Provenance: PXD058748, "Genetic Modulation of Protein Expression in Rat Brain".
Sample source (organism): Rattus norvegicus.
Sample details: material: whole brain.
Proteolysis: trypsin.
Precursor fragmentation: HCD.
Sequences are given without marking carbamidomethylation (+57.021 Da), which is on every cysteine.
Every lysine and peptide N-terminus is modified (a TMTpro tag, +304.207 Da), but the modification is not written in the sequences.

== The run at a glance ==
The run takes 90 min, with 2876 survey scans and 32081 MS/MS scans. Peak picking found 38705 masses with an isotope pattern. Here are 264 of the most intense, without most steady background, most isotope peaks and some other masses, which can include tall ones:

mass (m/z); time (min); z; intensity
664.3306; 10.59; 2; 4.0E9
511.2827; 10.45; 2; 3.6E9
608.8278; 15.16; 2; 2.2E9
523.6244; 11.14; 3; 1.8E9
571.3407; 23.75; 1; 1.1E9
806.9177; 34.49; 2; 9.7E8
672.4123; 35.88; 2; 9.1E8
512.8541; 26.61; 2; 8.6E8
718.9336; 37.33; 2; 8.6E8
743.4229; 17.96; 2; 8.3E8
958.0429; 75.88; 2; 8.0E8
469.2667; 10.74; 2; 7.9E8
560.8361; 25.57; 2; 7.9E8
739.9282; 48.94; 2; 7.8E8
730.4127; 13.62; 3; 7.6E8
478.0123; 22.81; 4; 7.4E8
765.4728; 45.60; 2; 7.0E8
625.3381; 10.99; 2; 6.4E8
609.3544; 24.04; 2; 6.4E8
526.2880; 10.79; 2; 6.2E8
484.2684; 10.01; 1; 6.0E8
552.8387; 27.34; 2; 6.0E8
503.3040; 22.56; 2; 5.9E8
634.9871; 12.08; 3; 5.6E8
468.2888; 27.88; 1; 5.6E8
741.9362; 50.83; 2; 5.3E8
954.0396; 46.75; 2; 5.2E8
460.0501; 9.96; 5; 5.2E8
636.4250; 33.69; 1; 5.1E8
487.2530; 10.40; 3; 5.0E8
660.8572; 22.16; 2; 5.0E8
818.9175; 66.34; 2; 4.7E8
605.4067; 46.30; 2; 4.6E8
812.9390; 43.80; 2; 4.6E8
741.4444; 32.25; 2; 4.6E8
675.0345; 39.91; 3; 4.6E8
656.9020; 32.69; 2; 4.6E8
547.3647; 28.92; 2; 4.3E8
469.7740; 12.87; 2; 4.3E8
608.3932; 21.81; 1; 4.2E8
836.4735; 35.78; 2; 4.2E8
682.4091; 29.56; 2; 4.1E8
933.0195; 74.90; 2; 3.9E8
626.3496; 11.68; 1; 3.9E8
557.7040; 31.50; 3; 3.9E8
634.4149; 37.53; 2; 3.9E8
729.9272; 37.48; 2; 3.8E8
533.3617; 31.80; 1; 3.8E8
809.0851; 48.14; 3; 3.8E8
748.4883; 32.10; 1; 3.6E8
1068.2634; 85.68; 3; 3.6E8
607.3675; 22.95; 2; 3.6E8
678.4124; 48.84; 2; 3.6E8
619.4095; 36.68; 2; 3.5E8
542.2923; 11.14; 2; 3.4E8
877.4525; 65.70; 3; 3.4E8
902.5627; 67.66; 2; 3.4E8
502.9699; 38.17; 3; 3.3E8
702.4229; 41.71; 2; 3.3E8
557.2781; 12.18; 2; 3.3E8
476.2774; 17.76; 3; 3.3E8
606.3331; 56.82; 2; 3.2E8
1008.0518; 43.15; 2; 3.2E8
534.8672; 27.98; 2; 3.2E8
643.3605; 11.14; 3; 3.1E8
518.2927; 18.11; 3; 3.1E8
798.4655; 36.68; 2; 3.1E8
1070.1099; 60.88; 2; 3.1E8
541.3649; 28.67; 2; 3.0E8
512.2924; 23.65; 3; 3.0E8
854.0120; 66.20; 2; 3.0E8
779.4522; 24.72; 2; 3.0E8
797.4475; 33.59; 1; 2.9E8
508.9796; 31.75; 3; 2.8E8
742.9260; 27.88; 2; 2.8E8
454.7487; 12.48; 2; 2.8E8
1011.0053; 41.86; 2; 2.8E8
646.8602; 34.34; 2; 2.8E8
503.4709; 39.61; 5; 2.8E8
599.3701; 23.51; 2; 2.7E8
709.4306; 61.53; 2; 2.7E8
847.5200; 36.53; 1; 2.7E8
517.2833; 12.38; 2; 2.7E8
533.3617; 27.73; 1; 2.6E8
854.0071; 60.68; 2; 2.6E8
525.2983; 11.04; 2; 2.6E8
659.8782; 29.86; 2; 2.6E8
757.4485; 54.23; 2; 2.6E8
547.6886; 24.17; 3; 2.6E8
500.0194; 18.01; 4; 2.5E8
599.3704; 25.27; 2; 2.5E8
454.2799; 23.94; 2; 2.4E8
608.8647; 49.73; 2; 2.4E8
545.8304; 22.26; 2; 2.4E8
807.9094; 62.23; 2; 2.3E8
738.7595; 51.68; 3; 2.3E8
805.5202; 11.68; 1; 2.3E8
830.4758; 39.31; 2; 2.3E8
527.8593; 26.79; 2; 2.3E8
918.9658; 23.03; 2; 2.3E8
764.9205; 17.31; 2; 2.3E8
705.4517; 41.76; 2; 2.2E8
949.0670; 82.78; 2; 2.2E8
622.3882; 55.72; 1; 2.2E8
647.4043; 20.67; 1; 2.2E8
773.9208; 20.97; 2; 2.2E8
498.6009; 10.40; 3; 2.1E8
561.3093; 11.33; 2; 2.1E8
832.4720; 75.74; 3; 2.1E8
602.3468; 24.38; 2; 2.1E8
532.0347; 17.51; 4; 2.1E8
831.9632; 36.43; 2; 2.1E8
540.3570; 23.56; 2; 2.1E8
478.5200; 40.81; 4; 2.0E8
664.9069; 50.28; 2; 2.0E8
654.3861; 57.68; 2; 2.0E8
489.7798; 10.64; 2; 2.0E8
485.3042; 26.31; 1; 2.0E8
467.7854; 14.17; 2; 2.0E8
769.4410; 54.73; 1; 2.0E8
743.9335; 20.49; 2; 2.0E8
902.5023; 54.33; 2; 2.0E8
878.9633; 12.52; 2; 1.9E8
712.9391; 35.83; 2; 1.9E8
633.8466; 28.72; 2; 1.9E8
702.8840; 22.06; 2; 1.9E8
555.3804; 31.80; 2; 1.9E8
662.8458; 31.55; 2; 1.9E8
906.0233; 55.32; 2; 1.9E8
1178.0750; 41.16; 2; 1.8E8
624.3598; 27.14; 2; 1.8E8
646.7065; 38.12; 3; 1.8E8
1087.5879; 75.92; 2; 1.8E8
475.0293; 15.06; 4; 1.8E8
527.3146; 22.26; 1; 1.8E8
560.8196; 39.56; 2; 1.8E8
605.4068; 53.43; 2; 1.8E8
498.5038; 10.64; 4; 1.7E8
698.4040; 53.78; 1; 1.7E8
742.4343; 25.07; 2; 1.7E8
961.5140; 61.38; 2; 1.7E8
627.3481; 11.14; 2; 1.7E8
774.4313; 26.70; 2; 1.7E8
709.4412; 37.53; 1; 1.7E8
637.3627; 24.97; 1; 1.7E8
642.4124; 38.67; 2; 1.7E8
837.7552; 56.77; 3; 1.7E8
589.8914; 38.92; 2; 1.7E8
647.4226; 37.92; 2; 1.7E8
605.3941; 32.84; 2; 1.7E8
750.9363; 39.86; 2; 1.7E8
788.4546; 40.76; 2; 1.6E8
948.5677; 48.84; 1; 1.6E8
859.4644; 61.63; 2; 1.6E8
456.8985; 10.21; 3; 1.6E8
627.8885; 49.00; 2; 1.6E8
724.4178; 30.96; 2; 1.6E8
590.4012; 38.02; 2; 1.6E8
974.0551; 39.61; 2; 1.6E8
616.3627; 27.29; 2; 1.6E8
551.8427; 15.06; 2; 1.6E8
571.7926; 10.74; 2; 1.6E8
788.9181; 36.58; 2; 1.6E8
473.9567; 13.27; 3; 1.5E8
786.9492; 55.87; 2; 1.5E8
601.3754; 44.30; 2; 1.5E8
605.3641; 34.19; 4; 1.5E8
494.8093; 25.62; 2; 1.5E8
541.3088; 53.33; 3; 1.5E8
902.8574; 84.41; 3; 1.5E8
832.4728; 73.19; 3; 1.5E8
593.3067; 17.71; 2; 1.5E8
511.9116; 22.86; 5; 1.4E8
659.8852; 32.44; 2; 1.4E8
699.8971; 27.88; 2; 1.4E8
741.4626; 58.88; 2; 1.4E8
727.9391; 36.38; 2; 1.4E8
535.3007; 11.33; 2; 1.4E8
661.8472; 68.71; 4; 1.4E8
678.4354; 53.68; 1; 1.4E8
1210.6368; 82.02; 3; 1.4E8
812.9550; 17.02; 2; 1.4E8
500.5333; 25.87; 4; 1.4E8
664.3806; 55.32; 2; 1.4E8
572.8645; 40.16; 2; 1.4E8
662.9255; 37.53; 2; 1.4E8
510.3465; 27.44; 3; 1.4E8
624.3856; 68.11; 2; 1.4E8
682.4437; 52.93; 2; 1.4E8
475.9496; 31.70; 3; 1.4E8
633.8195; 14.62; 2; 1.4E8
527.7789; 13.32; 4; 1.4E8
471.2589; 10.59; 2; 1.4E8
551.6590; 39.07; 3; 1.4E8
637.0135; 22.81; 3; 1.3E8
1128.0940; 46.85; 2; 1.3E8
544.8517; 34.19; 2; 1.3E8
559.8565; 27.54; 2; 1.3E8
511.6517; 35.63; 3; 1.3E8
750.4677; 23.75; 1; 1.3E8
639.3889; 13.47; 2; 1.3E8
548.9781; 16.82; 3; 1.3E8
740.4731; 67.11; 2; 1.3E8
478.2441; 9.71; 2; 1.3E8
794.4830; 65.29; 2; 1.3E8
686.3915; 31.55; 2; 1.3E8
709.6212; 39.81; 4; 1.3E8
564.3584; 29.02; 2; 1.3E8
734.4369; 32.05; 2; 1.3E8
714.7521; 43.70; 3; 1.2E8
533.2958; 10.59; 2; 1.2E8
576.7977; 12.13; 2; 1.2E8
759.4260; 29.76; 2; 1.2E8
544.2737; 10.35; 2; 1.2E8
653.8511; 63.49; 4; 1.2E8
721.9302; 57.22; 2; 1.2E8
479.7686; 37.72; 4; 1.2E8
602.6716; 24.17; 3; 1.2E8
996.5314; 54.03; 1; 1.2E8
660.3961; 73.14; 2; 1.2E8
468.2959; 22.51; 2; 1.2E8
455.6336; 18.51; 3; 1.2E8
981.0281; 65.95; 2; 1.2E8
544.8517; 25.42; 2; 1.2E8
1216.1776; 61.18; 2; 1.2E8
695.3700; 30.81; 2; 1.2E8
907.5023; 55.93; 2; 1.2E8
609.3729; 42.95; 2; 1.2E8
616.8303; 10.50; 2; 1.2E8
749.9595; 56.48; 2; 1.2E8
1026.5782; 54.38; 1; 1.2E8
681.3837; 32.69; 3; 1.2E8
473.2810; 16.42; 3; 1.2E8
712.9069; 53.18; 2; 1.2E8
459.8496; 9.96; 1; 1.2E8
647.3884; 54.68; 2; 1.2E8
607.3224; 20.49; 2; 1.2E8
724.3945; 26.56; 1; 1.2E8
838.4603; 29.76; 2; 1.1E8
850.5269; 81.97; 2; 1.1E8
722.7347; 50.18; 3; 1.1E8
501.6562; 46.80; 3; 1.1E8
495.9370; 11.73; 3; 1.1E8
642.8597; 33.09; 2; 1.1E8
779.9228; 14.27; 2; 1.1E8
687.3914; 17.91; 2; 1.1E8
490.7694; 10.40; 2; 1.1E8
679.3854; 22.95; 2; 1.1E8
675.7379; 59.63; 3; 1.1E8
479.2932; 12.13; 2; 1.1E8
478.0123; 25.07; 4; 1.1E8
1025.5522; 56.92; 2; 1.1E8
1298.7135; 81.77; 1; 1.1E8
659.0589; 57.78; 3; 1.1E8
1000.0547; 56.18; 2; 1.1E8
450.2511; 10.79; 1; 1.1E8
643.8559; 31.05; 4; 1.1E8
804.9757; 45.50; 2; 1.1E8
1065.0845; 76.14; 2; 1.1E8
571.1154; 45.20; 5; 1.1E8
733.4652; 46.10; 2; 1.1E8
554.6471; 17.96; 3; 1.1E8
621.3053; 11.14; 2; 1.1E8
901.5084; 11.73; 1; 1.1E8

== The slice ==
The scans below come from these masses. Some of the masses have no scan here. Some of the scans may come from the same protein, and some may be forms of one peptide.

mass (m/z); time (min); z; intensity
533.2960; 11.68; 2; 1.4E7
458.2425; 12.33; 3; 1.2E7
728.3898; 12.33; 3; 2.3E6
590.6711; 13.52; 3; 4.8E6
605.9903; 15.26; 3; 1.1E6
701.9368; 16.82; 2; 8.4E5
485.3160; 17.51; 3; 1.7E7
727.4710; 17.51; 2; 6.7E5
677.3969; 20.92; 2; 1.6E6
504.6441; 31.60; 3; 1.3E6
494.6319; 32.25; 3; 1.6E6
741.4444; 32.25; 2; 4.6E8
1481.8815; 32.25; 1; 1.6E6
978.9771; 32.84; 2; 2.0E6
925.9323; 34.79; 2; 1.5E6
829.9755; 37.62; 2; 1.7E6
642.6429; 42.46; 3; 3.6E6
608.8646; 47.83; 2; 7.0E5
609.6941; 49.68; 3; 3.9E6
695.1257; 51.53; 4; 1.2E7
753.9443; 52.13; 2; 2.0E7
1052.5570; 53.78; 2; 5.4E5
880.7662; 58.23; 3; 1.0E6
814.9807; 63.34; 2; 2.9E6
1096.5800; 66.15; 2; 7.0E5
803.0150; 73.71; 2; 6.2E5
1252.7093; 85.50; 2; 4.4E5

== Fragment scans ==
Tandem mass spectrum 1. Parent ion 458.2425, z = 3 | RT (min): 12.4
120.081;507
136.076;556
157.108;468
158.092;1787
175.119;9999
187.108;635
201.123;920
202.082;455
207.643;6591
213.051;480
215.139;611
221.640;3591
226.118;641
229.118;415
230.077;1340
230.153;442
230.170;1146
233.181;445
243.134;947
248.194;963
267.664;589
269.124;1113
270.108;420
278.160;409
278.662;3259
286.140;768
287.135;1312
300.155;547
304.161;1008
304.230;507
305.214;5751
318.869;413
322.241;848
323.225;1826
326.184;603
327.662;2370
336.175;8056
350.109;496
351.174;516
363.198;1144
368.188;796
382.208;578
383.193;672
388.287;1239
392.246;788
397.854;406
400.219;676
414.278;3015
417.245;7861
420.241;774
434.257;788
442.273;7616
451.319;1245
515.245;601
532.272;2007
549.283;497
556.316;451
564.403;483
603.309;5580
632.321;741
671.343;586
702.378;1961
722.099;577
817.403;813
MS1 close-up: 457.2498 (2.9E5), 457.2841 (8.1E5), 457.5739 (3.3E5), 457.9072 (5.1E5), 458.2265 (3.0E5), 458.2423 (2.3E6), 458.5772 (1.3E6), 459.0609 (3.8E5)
Call: HNDVADLER 99%
Labelled peaks:
- y(1), 175.12
- b(3)++, 336.18
- y(3), 417.25
- b(1), 442.27
- cleaved tag, 305.21
- y(5), 603.31
- b(1)++, 221.64
- b(2)++, 278.66
- a(1), 414.28
- b(3)-NH3++, 327.66
- y(4), 532.27
- y(6), 702.38
- y(1)-NH3, 158.09
- int. ND, 230.08
- y(2)-NH3, 287.14
- y(2), 304.16
- int. LE, 243.13
- int. DL-CO, 201.12
- y(7), 817.40
- int. DVA, 286.14
- y(3)-NH3, 400.22
- int. LE-CO, 215.14
- y(4)-NH3, 515.25
- b(3), 671.34
- int. ADL, 300.16
- y(1)-H2O, 157.11
- int. ND-CO, 202.08
- b(2), 556.32
- int. DL, 229.12

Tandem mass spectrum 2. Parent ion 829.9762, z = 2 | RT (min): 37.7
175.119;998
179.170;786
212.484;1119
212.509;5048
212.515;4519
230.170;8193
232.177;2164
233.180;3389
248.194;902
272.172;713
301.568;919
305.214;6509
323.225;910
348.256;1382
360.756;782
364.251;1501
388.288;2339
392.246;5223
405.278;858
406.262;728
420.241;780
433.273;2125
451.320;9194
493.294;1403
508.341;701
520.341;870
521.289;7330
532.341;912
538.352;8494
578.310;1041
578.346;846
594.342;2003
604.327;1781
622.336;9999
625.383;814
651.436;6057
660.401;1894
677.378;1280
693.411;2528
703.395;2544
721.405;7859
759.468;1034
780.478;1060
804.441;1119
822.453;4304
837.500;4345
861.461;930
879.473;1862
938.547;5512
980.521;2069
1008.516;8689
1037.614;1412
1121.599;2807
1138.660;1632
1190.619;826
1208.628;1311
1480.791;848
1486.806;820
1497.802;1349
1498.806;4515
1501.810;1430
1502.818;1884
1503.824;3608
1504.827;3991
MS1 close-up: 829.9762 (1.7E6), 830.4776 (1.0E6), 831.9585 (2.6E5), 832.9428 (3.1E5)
Call: SETVTGELSK 99%
Labelled peaks:
- b(3), 622.34
- y(1), 451.32
- b(7), 1008.52
- y(2), 538.35
- b(4), 721.41
- b(2), 521.29
- cleaved tag, 305.21
- y(3), 651.44
- y(6), 938.55
- b(1), 392.25
- y(5), 837.50
- b(5), 822.45
- b(8), 1121.60
- b(4)-H2O, 703.40
- a(4), 693.41
- a(7), 980.52
- a(3), 594.34
- b(6), 879.47
- b(3)-H2O, 604.33
- y(8), 1138.66
- a(1), 364.25
- y(7), 1037.61
- a(2), 493.29
- b(9), 1208.63
- b(5)-H2O, 804.44
- y(4), 780.48
- b(6)-H2O, 861.46
- y(2)-H2O, 520.34
- b(9)-H2O, 1190.62

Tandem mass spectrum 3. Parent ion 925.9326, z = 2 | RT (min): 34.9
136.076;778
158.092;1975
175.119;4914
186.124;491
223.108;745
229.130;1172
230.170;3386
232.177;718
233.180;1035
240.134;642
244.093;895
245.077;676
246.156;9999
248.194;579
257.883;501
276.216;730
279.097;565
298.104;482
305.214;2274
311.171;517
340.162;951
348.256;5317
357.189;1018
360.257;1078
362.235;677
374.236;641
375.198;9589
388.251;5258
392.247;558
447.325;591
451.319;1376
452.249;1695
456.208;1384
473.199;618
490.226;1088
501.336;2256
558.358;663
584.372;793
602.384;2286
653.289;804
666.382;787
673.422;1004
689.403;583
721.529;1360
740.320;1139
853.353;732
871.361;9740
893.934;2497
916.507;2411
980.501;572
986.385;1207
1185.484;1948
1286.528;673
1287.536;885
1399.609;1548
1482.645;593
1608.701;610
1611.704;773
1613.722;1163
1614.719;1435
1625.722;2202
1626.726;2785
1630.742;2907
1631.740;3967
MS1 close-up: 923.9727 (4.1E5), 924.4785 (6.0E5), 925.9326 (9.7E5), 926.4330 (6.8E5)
Call: M[+15.9949]LTAQDMSYDEAR 99%
Labelled peaks:
- y(2), 246.16
- y(7), 871.36
- y(3), 375.20
- y(1), 175.12
- precursor-CH4SO++, 893.93
- b(6)-CH4SO, 916.51
- b(3)-CH4SO, 602.38
- cleaved tag, 305.21
- b(2)-CH4SO, 501.34
- y(1)-NH3, 158.09
- y(10), 1185.48
- b(1), 452.25
- y(12), 1399.61
- y(8), 986.39
- y(2)-NH3, 229.13
- y(6), 740.32
- y(4), 490.23
- y(3)-H2O, 357.19
- b(4)-CH4SO, 673.42
- int. QD, 244.09
- y(11) M+1, 1287.54
- y(5), 653.29
- b(3), 666.38
- imm Y, 136.08
- y(7)-H2O, 853.35
- int. DE, 245.08
- y(11), 1286.53
- y(4)-NH3, 473.20
- b(6), 980.50
- int. YD, 279.10

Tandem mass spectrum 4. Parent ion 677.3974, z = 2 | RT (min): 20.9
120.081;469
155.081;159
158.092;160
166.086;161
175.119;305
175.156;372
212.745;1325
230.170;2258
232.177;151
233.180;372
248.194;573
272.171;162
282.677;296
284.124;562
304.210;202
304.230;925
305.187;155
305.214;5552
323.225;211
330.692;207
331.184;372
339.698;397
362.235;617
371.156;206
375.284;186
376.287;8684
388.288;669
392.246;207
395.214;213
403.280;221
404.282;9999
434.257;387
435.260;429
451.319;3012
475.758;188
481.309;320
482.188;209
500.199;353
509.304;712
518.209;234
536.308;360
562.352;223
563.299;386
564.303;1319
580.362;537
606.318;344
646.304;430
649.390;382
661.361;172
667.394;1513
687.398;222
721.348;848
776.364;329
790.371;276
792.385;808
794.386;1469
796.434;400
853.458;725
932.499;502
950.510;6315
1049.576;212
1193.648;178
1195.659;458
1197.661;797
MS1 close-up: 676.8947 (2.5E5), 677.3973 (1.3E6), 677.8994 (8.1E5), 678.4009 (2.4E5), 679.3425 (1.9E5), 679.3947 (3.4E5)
Call: VPGESEK 99%
Labelled peaks:
- b(1), 404.28
- a(1), 376.29
- y(6), 950.51
- cleaved tag, 305.21
- y(1), 451.32
- y(3), 667.39
- y(5), 853.46
- int. PGE, 284.12
- y(2), 580.36
- y(6)-H2O, 932.50
- y(4), 796.43
- int. PGESE, 500.20
- y(2)-H2O, 562.35
- b(4), 687.40
- int. PGES, 371.16
- y(6)++, 475.76
- int. PG, 155.08

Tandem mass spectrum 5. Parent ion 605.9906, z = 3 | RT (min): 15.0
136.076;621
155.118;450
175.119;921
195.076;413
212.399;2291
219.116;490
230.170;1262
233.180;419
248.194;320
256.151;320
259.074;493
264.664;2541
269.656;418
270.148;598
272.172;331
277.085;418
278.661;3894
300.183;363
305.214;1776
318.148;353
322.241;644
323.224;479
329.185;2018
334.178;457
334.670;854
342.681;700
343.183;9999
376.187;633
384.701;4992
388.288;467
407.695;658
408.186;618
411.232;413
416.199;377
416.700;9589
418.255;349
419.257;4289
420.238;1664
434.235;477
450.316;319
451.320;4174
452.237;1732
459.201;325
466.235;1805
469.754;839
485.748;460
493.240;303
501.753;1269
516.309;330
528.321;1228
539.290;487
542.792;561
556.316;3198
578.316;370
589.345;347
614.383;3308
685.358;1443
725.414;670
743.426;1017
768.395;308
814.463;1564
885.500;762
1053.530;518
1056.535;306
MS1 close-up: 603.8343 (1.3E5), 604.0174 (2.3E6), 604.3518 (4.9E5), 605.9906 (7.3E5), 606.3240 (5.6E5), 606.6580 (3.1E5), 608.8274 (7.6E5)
Call: NHEM[+15.9949]VAAEYK 99%
Labelled peaks:
- b(3)++, 343.18
- b(4)++, 416.70
- b(1), 419.26
- y(1), 451.32
- b(2)++, 278.66
- y(2), 614.38
- b(2), 556.32
- b(5)++, 466.24
- cleaved tag, 305.21
- y(4), 814.46
- b(3), 685.36
- b(6)++, 501.75
- a(2), 528.32
- y(3), 743.43
- b(3)-NH3++, 334.67
- y(5), 885.50
- y(3)-H2O, 725.41
- b(4)-H2O++, 407.70
- imm Y, 136.08
- b(4)-NH3++, 408.19
- b(2)-NH3++, 270.15
- int. EM[+15.9949]-H2O, 259.07
- b(2)-NH3, 539.29
- b(3)-H2O++, 334.18
- b(2)-H2O++, 269.66
- int. EM[+15.9949], 277.09
- int. M[+15.9949]VA, 318.15
- b(4)-CH4SO, 768.40
- b(6)-NH3++, 493.24

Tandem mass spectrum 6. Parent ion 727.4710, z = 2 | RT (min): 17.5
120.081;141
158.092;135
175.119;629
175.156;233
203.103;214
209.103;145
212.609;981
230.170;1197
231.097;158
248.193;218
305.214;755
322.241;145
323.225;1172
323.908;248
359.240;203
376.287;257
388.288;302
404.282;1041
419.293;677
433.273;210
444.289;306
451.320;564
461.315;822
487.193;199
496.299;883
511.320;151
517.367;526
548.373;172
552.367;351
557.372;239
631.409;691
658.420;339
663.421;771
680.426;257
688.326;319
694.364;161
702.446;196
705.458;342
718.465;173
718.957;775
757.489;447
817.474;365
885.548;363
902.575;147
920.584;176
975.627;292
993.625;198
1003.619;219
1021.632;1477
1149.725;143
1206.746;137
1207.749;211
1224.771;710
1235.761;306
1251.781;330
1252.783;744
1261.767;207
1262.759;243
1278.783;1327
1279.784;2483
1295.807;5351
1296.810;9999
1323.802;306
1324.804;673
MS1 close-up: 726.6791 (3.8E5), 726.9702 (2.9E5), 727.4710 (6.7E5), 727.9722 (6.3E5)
Call: RLTVQTK 90%
Labelled peaks:
- b(1), 461.32
- precursor-NH3++, 718.96
- cleaved tag, 305.21
- y(1), 451.32
- b(4)-NH3, 757.49
- b(5)-NH3, 885.55
- y(2), 552.37
- b(3)-NH3, 658.42
- a(6), 975.63
- y(3), 680.43
- b(2)-NH3, 557.37
- b(6), 1003.62
- y(6), 993.63
- precursor-H2O++, 718.47
- b(5), 902.58

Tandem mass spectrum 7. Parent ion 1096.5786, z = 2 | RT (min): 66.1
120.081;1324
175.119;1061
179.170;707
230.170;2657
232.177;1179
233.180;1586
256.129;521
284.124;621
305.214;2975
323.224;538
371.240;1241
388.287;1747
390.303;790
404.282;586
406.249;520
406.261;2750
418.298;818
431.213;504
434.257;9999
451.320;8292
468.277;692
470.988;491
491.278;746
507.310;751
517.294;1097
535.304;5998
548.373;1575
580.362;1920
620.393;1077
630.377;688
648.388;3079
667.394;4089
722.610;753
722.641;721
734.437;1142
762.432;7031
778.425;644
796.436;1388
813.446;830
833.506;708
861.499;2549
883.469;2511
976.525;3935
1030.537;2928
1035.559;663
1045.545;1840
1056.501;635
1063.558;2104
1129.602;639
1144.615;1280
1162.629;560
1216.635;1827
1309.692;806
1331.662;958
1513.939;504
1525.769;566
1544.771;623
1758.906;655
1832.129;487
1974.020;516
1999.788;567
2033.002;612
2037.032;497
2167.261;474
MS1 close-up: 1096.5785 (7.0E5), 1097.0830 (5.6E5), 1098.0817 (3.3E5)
Call: ETLNVDSVFSESEK 99%
Labelled peaks:
- b(1), 434.26
- y(1), 451.32
- b(4), 762.43
- b(2), 535.30
- y(3), 667.39
- b(6), 976.53
- b(3), 648.39
- cleaved tag, 305.21
- y(6), 1030.54
- a(1), 406.26
- b(5), 861.50
- y(5), 883.47
- b(7), 1063.56
- y(2), 580.36
- b(7)-H2O, 1045.55
- y(8), 1216.64
- y(4), 796.44
- imm F, 120.08
- b(8)-H2O, 1144.62
- a(4), 734.44
- b(2)-H2O, 517.29
- a(3), 620.39
- y(9), 1331.66
- b(9), 1309.69
- a(2), 507.31
- a(5), 833.51
- b(3)-H2O, 630.38
- a(7), 1035.56
- y(13), 1758.91
- y(4)-H2O, 778.43
- y(7), 1129.60
- y(11), 1544.77
- b(11), 1525.77
- b(8), 1162.63

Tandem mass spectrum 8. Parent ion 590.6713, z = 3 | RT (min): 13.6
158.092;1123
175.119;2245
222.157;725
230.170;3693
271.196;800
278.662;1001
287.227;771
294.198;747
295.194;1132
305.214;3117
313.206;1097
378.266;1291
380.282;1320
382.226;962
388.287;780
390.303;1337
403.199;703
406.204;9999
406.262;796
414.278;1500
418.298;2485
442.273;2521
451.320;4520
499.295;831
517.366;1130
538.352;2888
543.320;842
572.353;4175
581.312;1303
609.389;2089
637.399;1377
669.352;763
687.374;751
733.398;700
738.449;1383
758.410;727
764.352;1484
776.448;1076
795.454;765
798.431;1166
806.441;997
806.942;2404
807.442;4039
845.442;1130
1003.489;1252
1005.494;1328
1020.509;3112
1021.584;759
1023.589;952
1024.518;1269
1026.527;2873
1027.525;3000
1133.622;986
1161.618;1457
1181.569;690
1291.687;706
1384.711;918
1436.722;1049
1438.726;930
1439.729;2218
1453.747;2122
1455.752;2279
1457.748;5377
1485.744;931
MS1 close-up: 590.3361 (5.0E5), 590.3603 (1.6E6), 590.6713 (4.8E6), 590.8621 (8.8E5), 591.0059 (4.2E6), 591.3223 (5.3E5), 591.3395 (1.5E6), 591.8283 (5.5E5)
Call: NREASLGEASK 90%
Labelled peaks:
- y(1), 451.32
- cleaved tag, 305.21
- y(2), 538.35
- y(3), 609.39
- b(8), 1161.62
- b(8)++, 581.31
- b(5)-NH3, 845.44
- a(8), 1133.62
- y(5), 795.45
- b(3)-NH3, 687.37
- b(4)-NH3, 758.41

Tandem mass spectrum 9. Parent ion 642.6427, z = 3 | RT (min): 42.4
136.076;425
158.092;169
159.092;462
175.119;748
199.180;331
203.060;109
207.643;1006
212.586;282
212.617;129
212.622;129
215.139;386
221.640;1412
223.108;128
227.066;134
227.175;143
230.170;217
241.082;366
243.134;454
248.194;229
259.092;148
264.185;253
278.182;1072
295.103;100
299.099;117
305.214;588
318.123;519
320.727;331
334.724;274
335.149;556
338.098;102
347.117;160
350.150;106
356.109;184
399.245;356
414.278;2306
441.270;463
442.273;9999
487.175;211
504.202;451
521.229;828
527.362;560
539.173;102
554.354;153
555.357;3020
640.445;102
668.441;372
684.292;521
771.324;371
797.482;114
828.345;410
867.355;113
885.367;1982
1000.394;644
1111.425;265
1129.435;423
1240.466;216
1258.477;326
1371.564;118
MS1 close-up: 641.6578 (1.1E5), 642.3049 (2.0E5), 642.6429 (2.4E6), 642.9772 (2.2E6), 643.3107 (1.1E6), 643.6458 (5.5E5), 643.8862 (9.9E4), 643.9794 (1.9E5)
Call: HLLEEDGGSYWCR 99%
Labelled peaks:
- b(1), 442.27
- b(2), 555.36
- a(1), 414.28
- y(7), 885.37
- b(1)++, 221.64
- b(2)++, 278.18
- y(3), 521.23
- y(1), 175.12
- y(8), 1000.39
- cleaved tag, 305.21
- a(2), 527.36
- y(2), 335.15
- y(4), 684.29
- y(2)-NH3, 318.12
- imm W, 159.09
- int. LE, 243.13
- y(3)-NH3, 504.20
- imm Y, 136.08
- y(9), 1129.44
- y(6), 828.35
- int. LE-CO, 215.14
- b(3), 668.44
- y(5), 771.32
- int. EE-H2O, 241.08
- b(4)++, 399.25
- int. LL-CO, 199.18
- y(10), 1258.48
- b(3)++, 334.72
- y(9)-H2O, 1111.43
- y(10)-H2O, 1240.47
- y(1)-NH3, 158.09
- int. WC, 347.12
- int. EE, 259.09
- int. LL, 227.18
- y(11), 1371.56
- b(4), 797.48
- y(7)-H2O, 867.36
- int. YW, 350.15
- a(3), 640.45

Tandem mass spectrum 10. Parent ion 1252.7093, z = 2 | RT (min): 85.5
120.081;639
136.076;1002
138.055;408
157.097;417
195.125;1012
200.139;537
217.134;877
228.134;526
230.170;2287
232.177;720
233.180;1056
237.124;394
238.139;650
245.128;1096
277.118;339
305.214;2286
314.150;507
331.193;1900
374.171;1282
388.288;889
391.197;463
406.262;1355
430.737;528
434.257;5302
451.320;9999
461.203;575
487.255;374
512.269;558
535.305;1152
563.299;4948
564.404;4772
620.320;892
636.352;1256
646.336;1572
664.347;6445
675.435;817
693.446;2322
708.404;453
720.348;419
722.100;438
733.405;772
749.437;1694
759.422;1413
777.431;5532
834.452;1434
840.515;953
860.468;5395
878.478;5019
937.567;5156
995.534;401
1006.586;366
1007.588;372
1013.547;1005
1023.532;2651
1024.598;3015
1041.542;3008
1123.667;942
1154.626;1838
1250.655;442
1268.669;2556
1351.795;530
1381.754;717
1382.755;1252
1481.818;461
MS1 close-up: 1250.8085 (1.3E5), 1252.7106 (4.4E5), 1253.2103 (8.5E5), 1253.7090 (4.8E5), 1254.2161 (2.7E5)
Call: EETLTYLNIVSPFELK 99%
Labelled peaks:
- y(1), 451.32
- b(3), 664.35
- b(4), 777.43
- b(5)-H2O, 860.47
- b(1), 434.26
- y(5), 937.57
- b(5), 878.48
- b(2), 563.30
- y(2), 564.40
- y(6), 1024.60
- b(6), 1041.54
- b(6)-H2O, 1023.53
- b(8), 1268.67
- y(3), 693.45
- cleaved tag, 305.21
- b(7), 1154.63
- a(4), 749.44
- b(3)-H2O, 646.34
- b(4)-H2O, 759.42
- a(1), 406.26
- int. PFE, 374.17
- a(3), 636.35
- a(2), 535.31
- int. PF, 245.13
- a(6), 1013.55
- imm Y, 136.08
- y(4), 840.52
- y(7), 1123.67
- int. PF-CO, 217.13
- y(3)-H2O, 675.44
- b(9), 1381.75
- imm F, 120.08
- int. SPFE, 461.20
- int. LN-CO, 200.14
- int. LN, 228.13
- int. YLN, 391.20
- b(8)-H2O, 1250.66
- int. PFEL, 487.26
- y(6)-H2O M+1, 1007.59
- y(6)-H2O, 1006.59
- int. FE, 277.12

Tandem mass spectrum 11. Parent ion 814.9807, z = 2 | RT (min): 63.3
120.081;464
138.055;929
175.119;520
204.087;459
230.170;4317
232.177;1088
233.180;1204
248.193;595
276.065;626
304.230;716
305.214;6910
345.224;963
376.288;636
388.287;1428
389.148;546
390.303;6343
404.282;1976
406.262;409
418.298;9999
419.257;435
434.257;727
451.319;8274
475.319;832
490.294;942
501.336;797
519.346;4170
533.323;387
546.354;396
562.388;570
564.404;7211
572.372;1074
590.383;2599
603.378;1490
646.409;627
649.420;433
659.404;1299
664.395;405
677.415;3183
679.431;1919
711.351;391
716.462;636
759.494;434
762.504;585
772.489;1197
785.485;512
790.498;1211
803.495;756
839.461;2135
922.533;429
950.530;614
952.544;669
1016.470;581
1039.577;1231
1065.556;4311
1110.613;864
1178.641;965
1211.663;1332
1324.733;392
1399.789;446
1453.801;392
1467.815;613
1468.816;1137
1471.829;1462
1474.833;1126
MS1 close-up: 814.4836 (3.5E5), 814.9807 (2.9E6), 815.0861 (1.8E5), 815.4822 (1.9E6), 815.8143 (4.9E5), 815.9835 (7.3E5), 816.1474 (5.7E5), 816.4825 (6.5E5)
Call: ITASLCDLK 99%
Labelled peaks:
- b(1), 418.30
- y(1), 451.32
- y(2), 564.40
- cleaved tag, 305.21
- a(1), 390.30
- b(7), 1065.56
- b(2), 519.35
- b(4), 677.42
- b(3), 590.38
- y(4), 839.46
- y(3), 679.43
- y(8), 1211.66
- b(4)-H2O, 659.40
- y(6), 1039.58
- b(5), 790.50
- b(5)-H2O, 772.49
- b(3)-H2O, 572.37
- b(8), 1178.64
- y(7), 1110.61
- b(2)-H2O, 501.34
- y(5), 952.54
- int. CD, 276.07
- b(6), 950.53
- a(5), 762.50
- a(3), 562.39
- int. LCD, 389.15
- a(4), 649.42
- a(6), 922.53

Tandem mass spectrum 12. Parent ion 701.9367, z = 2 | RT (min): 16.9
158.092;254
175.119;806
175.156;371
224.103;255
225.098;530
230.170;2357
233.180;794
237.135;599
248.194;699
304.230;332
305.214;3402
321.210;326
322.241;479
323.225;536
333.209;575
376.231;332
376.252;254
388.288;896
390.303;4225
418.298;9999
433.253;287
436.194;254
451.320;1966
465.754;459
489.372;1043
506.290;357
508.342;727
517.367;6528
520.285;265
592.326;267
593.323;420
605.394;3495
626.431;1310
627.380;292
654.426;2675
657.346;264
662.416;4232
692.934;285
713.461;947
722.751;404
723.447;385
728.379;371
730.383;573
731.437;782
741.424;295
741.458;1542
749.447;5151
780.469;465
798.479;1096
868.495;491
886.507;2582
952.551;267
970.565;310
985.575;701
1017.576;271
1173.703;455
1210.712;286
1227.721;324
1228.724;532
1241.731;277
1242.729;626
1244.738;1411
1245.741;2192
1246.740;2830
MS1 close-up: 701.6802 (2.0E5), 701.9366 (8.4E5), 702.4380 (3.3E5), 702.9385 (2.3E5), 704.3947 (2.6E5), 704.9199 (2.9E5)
Call: LVHSGPGK 99%
Labelled peaks:
- b(1), 418.30
- b(2), 517.37
- y(5), 749.45
- y(4), 662.42
- a(1), 390.30
- y(3), 605.39
- cleaved tag, 305.21
- b(3), 654.43
- y(6), 886.51
- y(1), 451.32
- b(4), 741.46
- a(3), 626.43
- b(5), 798.48
- a(2), 489.37
- a(4), 713.46
- y(5)-H2O, 731.44
- y(2), 508.34
- y(7), 985.58
- int. VH, 237.14
- int. HS, 225.10
- y(6)-H2O, 868.50
- b(5)-H2O, 780.47
- b(4)-H2O, 723.45
- precursor-H2O++, 692.93
- b(7), 952.55

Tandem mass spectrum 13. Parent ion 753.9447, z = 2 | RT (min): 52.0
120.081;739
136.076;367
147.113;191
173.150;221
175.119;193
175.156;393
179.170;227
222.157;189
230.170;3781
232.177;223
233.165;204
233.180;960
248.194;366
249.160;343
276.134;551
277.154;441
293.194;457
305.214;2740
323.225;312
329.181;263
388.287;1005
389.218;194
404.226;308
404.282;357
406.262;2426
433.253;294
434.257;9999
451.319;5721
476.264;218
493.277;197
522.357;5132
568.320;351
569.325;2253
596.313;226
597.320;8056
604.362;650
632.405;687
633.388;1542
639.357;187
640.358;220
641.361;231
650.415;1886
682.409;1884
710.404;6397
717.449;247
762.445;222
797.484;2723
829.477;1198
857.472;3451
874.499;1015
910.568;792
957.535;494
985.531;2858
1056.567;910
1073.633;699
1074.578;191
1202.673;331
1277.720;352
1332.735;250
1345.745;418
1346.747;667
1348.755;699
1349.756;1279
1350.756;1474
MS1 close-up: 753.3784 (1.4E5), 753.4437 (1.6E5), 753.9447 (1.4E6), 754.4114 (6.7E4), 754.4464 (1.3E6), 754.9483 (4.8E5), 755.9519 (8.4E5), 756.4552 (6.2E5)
Call: EYLFQAK 99%
Labelled peaks:
- b(1), 434.26
- b(2), 597.32
- b(3), 710.40
- y(1), 451.32
- y(2), 522.36
- b(4), 857.47
- b(5), 985.53
- cleaved tag, 305.21
- y(4), 797.48
- a(1), 406.26
- a(2), 569.33
- y(3), 650.42
- a(3), 682.41
- y(3)-NH3, 633.39
- a(4), 829.48
- b(6), 1056.57
- y(5), 910.57
- imm F, 120.08
- y(6), 1073.63
- y(3)-H2O, 632.41
- int. FQ, 276.13
- a(5), 957.54
- int. YL, 277.15
- imm Y, 136.08
- int. YL-CO, 249.16
- int. LFQ, 389.22

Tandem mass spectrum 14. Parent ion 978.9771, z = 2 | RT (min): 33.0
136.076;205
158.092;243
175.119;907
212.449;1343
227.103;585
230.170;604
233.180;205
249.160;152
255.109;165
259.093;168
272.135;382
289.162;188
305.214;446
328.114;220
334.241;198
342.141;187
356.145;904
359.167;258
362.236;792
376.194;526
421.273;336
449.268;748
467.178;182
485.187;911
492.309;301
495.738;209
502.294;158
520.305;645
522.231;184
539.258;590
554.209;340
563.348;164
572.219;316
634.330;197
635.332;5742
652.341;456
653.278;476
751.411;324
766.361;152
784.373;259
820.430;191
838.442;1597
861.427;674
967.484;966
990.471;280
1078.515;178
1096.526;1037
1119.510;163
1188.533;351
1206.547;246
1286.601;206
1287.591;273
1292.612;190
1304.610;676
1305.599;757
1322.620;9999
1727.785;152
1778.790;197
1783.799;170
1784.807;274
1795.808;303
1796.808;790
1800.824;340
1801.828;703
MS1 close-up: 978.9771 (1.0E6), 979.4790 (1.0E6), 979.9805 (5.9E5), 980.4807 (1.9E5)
Call: GSADPEEESVLYSNR 99%
Labelled peaks:
- y(11), 1322.62
- b(4), 635.33
- y(7), 838.44
- y(9), 1096.53
- y(8), 967.48
- int. PEEE, 485.19
- y(1), 175.12
- int. PEE, 356.15
- b(1), 362.24
- b(2), 449.27
- y(11)-H2O, 1304.61
- b(6), 861.43
- b(3), 520.31
- y(4), 539.26
- int. PE, 227.10
- y(3), 376.19
- y(5), 652.34
- cleaved tag, 305.21
- y(2)-NH3, 272.14
- b(9)-H2O, 1188.53
- a(2), 421.27
- y(6), 751.41
- int. PEEES, 572.22
- a(3), 492.31
- b(7), 990.47
- b(10)-H2O, 1287.59
- y(3)-NH3, 359.17
- b(9), 1206.55
- y(1)-NH3, 158.09
- imm Y, 136.08
- a(1), 334.24
- y(5)-H2O, 634.33
- y(7)-H2O, 820.43
- y(2), 289.16
- y(4)-NH3, 522.23
- y(9)-H2O, 1078.52
- int. EE, 259.09
- b(8), 1119.51
- b(3)-H2O, 502.29

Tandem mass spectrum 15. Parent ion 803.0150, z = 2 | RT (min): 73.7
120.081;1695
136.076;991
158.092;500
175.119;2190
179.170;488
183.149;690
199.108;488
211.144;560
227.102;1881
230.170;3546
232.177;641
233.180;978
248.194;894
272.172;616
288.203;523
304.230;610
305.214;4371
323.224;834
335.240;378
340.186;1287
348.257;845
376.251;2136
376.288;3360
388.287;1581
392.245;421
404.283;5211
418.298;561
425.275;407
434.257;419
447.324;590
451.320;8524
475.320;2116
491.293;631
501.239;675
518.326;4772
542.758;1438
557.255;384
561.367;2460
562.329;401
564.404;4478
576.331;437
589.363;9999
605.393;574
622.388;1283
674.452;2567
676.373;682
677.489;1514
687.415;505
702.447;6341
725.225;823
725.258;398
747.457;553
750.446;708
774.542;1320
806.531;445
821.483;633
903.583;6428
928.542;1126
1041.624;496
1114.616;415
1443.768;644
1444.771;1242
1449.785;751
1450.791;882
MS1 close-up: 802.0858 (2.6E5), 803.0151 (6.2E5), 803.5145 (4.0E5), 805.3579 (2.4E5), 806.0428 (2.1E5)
Call: VNALPEILK 99%
Labelled peaks:
- b(3), 589.36
- y(1), 451.32
- y(5), 903.58
- b(4), 702.45
- b(1), 404.28
- b(2), 518.33
- y(2), 564.40
- cleaved tag, 305.21
- a(1), 376.29
- a(4), 674.45
- a(3), 561.37
- int. PE, 227.10
- y(3), 677.49
- int. LPE, 340.19
- b(6), 928.54
- int. LP-CO, 183.15
- int. LP, 211.14
- b(7), 1041.62
- int. PE-CO, 199.11
- y(4), 806.53

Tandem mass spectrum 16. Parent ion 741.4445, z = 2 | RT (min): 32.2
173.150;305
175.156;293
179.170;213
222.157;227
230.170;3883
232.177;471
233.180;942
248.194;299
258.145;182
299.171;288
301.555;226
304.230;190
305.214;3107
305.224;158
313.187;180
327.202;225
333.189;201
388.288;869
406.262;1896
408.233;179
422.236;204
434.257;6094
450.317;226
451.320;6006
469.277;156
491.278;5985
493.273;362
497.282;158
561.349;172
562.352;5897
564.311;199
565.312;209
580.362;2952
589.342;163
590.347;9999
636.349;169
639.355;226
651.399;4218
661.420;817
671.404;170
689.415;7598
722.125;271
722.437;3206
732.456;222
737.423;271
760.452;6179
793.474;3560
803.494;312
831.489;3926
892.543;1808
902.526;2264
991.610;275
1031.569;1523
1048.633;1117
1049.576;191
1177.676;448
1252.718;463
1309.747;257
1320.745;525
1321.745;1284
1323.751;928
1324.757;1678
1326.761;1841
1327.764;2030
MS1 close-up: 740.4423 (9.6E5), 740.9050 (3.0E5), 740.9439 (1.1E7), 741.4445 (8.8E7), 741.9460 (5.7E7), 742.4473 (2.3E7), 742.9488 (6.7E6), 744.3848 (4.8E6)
Call: EGVVAAAEK 99%
Labelled peaks:
- b(3), 590.35
- b(4), 689.42
- b(5), 760.45
- b(1), 434.26
- y(1), 451.32
- b(2), 491.28
- a(3), 562.35
- y(3), 651.40
- b(6), 831.49
- y(5), 793.47
- y(4), 722.44
- cleaved tag, 305.21
- y(2), 580.36
- b(7), 902.53
- a(1), 406.26
- y(6), 892.54
- b(8), 1031.57
- y(8), 1048.63
- a(4), 661.42
- a(6), 803.49
- y(7), 991.61
- int. GVVA, 327.20
- a(5), 732.46
- int. VAAA, 313.19
- b(4)-H2O, 671.40

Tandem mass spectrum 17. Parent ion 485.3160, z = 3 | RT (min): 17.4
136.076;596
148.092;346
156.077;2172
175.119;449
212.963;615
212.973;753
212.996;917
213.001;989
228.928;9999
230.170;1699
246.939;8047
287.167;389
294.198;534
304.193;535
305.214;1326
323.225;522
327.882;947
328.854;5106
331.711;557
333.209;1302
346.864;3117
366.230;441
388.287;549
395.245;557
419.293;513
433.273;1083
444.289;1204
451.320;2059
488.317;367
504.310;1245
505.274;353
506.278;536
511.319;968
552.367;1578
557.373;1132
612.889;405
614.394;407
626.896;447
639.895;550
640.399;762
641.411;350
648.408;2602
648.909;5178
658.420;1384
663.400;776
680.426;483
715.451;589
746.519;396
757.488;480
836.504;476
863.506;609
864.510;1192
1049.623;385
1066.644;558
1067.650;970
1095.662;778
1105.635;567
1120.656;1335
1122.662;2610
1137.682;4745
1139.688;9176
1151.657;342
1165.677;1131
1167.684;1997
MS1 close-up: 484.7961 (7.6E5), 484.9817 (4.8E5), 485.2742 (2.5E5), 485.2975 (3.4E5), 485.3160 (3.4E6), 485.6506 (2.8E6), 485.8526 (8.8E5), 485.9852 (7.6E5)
The same neutral mass as scan 6, at another charge and at about the same time. Shared peaks include scan 6's y(1), y(2) and y(3).
Call: RLTVQTK 90%
Labelled peaks:
- y(1), 451.32
- y(2), 552.37
- b(3)-NH3, 658.42
- cleaved tag, 305.21
- b(2)-NH3, 557.37
- y(3)-NH3, 663.40
- y(5)-NH3, 863.51
- y(3)-H2O++, 331.71
- y(3), 680.43
- b(4)-NH3, 757.49
- y(6)-H2O++, 488.32

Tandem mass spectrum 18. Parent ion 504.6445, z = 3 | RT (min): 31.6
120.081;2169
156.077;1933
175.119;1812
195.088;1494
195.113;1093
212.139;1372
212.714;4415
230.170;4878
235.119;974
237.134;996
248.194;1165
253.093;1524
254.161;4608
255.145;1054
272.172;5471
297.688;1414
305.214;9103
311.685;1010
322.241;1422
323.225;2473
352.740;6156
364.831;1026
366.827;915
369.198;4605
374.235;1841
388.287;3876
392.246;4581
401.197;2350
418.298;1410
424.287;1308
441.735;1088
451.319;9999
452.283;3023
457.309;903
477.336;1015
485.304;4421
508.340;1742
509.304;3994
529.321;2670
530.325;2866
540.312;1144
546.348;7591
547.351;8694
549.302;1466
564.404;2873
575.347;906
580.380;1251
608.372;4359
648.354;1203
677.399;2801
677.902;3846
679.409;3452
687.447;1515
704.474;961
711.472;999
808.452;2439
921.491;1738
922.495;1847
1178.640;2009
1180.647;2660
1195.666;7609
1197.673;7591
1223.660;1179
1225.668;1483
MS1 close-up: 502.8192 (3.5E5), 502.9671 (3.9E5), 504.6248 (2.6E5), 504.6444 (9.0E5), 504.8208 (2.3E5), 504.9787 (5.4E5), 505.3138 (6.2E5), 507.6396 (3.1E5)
Call: FGVAEPRK 75%
Labelled peaks:
- y(1), 451.32
- cleaved tag, 305.21
- y(3)++, 352.74
- b(3), 608.37
- b(2), 509.30
- b(4), 679.41
- b(1), 452.28
- b(5), 808.45
- imm F, 120.08
- y(3)-NH3, 687.45
- a(1), 424.29
- a(3), 580.38
- y(3), 704.47

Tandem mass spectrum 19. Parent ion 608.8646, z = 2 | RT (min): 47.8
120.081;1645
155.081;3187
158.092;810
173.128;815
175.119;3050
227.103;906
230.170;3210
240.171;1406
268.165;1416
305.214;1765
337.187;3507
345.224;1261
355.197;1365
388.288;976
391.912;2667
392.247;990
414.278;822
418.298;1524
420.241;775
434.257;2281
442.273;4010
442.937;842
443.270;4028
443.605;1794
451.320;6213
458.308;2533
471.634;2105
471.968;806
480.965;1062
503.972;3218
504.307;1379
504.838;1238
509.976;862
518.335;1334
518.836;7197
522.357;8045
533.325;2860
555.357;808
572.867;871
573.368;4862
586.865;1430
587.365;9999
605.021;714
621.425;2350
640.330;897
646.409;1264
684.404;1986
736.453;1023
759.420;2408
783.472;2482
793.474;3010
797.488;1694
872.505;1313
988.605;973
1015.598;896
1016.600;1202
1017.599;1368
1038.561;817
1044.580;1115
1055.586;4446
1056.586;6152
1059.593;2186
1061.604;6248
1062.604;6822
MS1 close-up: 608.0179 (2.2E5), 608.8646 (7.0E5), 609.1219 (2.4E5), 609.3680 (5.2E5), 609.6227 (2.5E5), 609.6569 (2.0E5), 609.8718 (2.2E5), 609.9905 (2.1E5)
Call: EVEPLLGR 90%
Labelled peaks:
- y(1), 175.12
- b(2), 533.33
- y(4), 458.31
- y(7), 783.47
- b(4), 759.42
- b(1), 434.26
- y(6), 684.40
- cleaved tag, 305.21
- b(5), 872.51
- y(3), 345.22
- y(1)-NH3, 158.09
- y(5), 555.36

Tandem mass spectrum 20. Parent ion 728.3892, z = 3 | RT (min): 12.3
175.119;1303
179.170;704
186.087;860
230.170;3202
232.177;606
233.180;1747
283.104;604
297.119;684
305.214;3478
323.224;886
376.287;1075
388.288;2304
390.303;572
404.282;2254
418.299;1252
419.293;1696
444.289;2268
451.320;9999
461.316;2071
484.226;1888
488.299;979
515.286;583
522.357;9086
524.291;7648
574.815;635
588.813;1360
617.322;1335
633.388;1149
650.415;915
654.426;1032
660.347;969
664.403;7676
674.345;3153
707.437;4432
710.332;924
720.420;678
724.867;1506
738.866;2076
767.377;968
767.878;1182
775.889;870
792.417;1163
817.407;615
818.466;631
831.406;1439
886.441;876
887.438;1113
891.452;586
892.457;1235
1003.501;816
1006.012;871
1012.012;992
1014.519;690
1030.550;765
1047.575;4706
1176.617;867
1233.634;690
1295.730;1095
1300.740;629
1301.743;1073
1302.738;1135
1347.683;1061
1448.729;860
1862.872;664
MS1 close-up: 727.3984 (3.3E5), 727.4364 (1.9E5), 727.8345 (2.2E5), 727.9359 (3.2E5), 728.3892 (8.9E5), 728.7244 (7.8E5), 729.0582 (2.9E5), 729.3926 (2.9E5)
Call: RPLSSSDEGNEGQAK 99%
Labelled peaks:
- y(1), 451.32
- y(2), 522.36
- b(7)++, 524.29
- b(7), 1047.58
- y(4), 707.44
- cleaved tag, 305.21
- b(10)++, 674.35
- b(11)++, 738.87
- b(1), 461.32
- b(13)++, 831.41
- b(8)++, 588.81
- b(9)++, 617.32
- b(12)++ M+1, 767.88
- y(3)-NH3, 633.39
- b(10), 1347.68
- b(3)-NH3, 654.43
- b(12)++, 767.38
- y(3), 650.42
- b(8), 1176.62
- int. GQ, 186.09
- b(7)-NH3, 1030.55
- b(9), 1233.63
- y(5)-H2O, 818.47
- b(7)-H2O++, 515.29

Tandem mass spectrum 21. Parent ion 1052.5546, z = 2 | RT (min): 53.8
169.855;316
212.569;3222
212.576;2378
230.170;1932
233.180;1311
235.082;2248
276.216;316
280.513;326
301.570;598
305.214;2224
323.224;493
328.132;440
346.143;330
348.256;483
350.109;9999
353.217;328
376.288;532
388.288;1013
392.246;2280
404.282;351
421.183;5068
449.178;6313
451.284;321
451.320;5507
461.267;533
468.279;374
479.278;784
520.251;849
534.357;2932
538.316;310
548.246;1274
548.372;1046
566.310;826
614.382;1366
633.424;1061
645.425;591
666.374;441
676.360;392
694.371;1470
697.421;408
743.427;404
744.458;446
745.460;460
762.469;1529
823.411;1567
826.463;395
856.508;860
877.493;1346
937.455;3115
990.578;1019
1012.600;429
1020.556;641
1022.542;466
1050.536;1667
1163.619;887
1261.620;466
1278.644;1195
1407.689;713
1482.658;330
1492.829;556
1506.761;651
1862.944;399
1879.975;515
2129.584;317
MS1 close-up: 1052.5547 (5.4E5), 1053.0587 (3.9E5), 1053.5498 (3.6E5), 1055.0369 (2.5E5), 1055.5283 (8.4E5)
Call: SSSQENLLDEVM[+15.9949]K 99%
Labelled peaks:
- y(1), 451.32
- b(6), 937.46
- y(2)-CH4SO, 534.36
- b(1), 392.25
- cleaved tag, 305.21
- b(7), 1050.54
- b(5), 823.41
- y(4)-CH4SO, 762.47
- b(4), 694.37
- y(5)-CH4SO, 877.49
- b(9), 1278.64
- y(3)-CH4SO, 633.42
- y(6)-CH4SO, 990.58
- b(8), 1163.62
- b(3), 566.31
- b(2), 479.28
- b(10), 1407.69
- b(11), 1506.76
- precursor-CH4SO++, 1020.56
- b(2)-H2O, 461.27
- a(7), 1022.54
- b(9)-NH3, 1261.62
- a(4), 666.37
- y(3), 697.42
- y(4), 826.46
- b(4)-H2O, 676.36
- a(2), 451.28
- a(3), 538.32

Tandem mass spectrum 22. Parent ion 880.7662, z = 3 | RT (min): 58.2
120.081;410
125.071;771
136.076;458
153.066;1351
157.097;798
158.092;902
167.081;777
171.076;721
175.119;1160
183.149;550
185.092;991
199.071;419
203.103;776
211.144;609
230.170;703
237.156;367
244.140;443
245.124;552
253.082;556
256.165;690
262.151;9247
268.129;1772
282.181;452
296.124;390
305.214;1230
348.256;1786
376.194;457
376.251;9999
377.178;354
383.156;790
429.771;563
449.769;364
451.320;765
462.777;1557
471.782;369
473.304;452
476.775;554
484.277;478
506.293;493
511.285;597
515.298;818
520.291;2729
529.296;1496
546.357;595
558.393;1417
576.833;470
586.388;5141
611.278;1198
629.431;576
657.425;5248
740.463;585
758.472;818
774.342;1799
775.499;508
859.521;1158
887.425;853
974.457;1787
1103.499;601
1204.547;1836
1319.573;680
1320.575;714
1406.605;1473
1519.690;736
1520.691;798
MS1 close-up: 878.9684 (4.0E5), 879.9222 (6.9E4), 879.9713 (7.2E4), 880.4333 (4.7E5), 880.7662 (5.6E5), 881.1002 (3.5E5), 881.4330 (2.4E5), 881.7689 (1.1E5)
Call: APLATM[+15.9949]ESLSDTESLYSFDSR 90%
Labelled peaks:
- b(1), 376.25
- y(2), 262.15
- b(4), 657.43
- b(3), 586.39
- y(10), 1204.55
- y(6), 774.34
- y(8), 974.46
- a(1), 348.26
- y(12), 1406.61
- a(3), 558.39
- cleaved tag, 305.21
- y(5), 611.28
- y(1), 175.12
- y(1)-NH3, 158.09
- y(7), 887.43
- b(5), 758.47
- y(13) M+1, 1520.69
- y(13), 1519.69
- y(11) M+1, 1320.58
- y(11), 1319.57
- int. PL, 211.14
- y(9), 1103.50
- b(5)-H2O, 740.46
- a(4), 629.43
- y(2)-NH3, 245.12
- int. PL-CO, 183.15
- imm Y, 136.08
- b(2), 473.30
- int. PLA, 282.18
- y(2)-H2O, 244.14
- imm F, 120.08
- y(3), 377.18

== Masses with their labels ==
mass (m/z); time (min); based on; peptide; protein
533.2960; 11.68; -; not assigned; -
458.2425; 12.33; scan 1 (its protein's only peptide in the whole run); HNDVADLER; Sptlc1 (rests on one peptide)
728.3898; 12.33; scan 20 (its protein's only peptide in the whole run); RPLSSSDEGNEGQAK; Phactr4 (rests on one peptide)
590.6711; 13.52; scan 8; NREASLGEASK; Sptbn1
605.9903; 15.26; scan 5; NHEM[+15.9949]VAAEYK; Ccdc88a
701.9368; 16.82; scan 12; LVHSGPGK; Sntb1
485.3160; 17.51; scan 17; RLTVQTK; Sptbn1
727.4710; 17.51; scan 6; RLTVQTK; Sptbn1
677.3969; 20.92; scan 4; VPGESEK; Sntb1
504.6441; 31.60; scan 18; FGVAEPRK (uncertain); Cox6c2, if the peptide is right
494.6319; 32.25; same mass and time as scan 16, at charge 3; EGVVAAAEK; Snca (or a close relative)
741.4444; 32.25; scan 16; EGVVAAAEK; Snca (or a close relative)
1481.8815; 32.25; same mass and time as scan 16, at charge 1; EGVVAAAEK; Snca (or a close relative)
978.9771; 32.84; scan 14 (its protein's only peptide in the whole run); GSADPEEESVLYSNR; Tomm34 (rests on one peptide)
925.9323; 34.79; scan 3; M[+15.9949]LTAQDMSYDEAR; Sptbn1
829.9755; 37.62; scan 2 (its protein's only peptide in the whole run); SETVTGELSK; Anks1b (rests on one peptide)
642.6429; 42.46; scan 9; HLLEEDGGSYWCR; Emb
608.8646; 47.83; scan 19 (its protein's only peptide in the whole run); EVEPLLGR; Polr3a (rests on one peptide)
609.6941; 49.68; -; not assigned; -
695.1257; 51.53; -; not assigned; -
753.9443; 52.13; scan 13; EYLFQAK; Sptbn1
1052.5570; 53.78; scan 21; SSSQENLLDEVM[+15.9949]K; Ccdc88a
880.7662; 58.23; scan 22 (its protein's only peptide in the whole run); APLATM[+15.9949]ESLSDTESLYSFDSR; Dagla (rests on one peptide)
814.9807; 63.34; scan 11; ITASLCDLK; Hmgcs1
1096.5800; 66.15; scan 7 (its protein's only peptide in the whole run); ETLNVDSVFSESEK; Usp53 (rests on one peptide)
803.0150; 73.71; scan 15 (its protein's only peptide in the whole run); VNALPEILK; Sacs (rests on one peptide)
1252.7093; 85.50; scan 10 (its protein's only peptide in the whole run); EETLTYLNIVSPFELK; Rnf14 (rests on one peptide)

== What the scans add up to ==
- Scans 3, 6, 8, 13 and 17: 4 peptides of Spectrin beta chain (Sptbn1, A6JQC5). These scans cover residues 1053-1063, 1295-1307, 1460-1466 and 2283-2289 of its 2363 residues.
- Scans 4 and 12: 2 peptides of Beta-1-syntrophin (Sntb1, A6HRH8). These scans cover residues 334-340 and 381-388 of its 539 residues.
- Scans 5 and 21: 2 peptides of Coiled coil domain containing 88A (Ccdc88a, A0ABK0LW68). These scans cover residues 1232-1241 and 1702-1714 of its 2016 residues.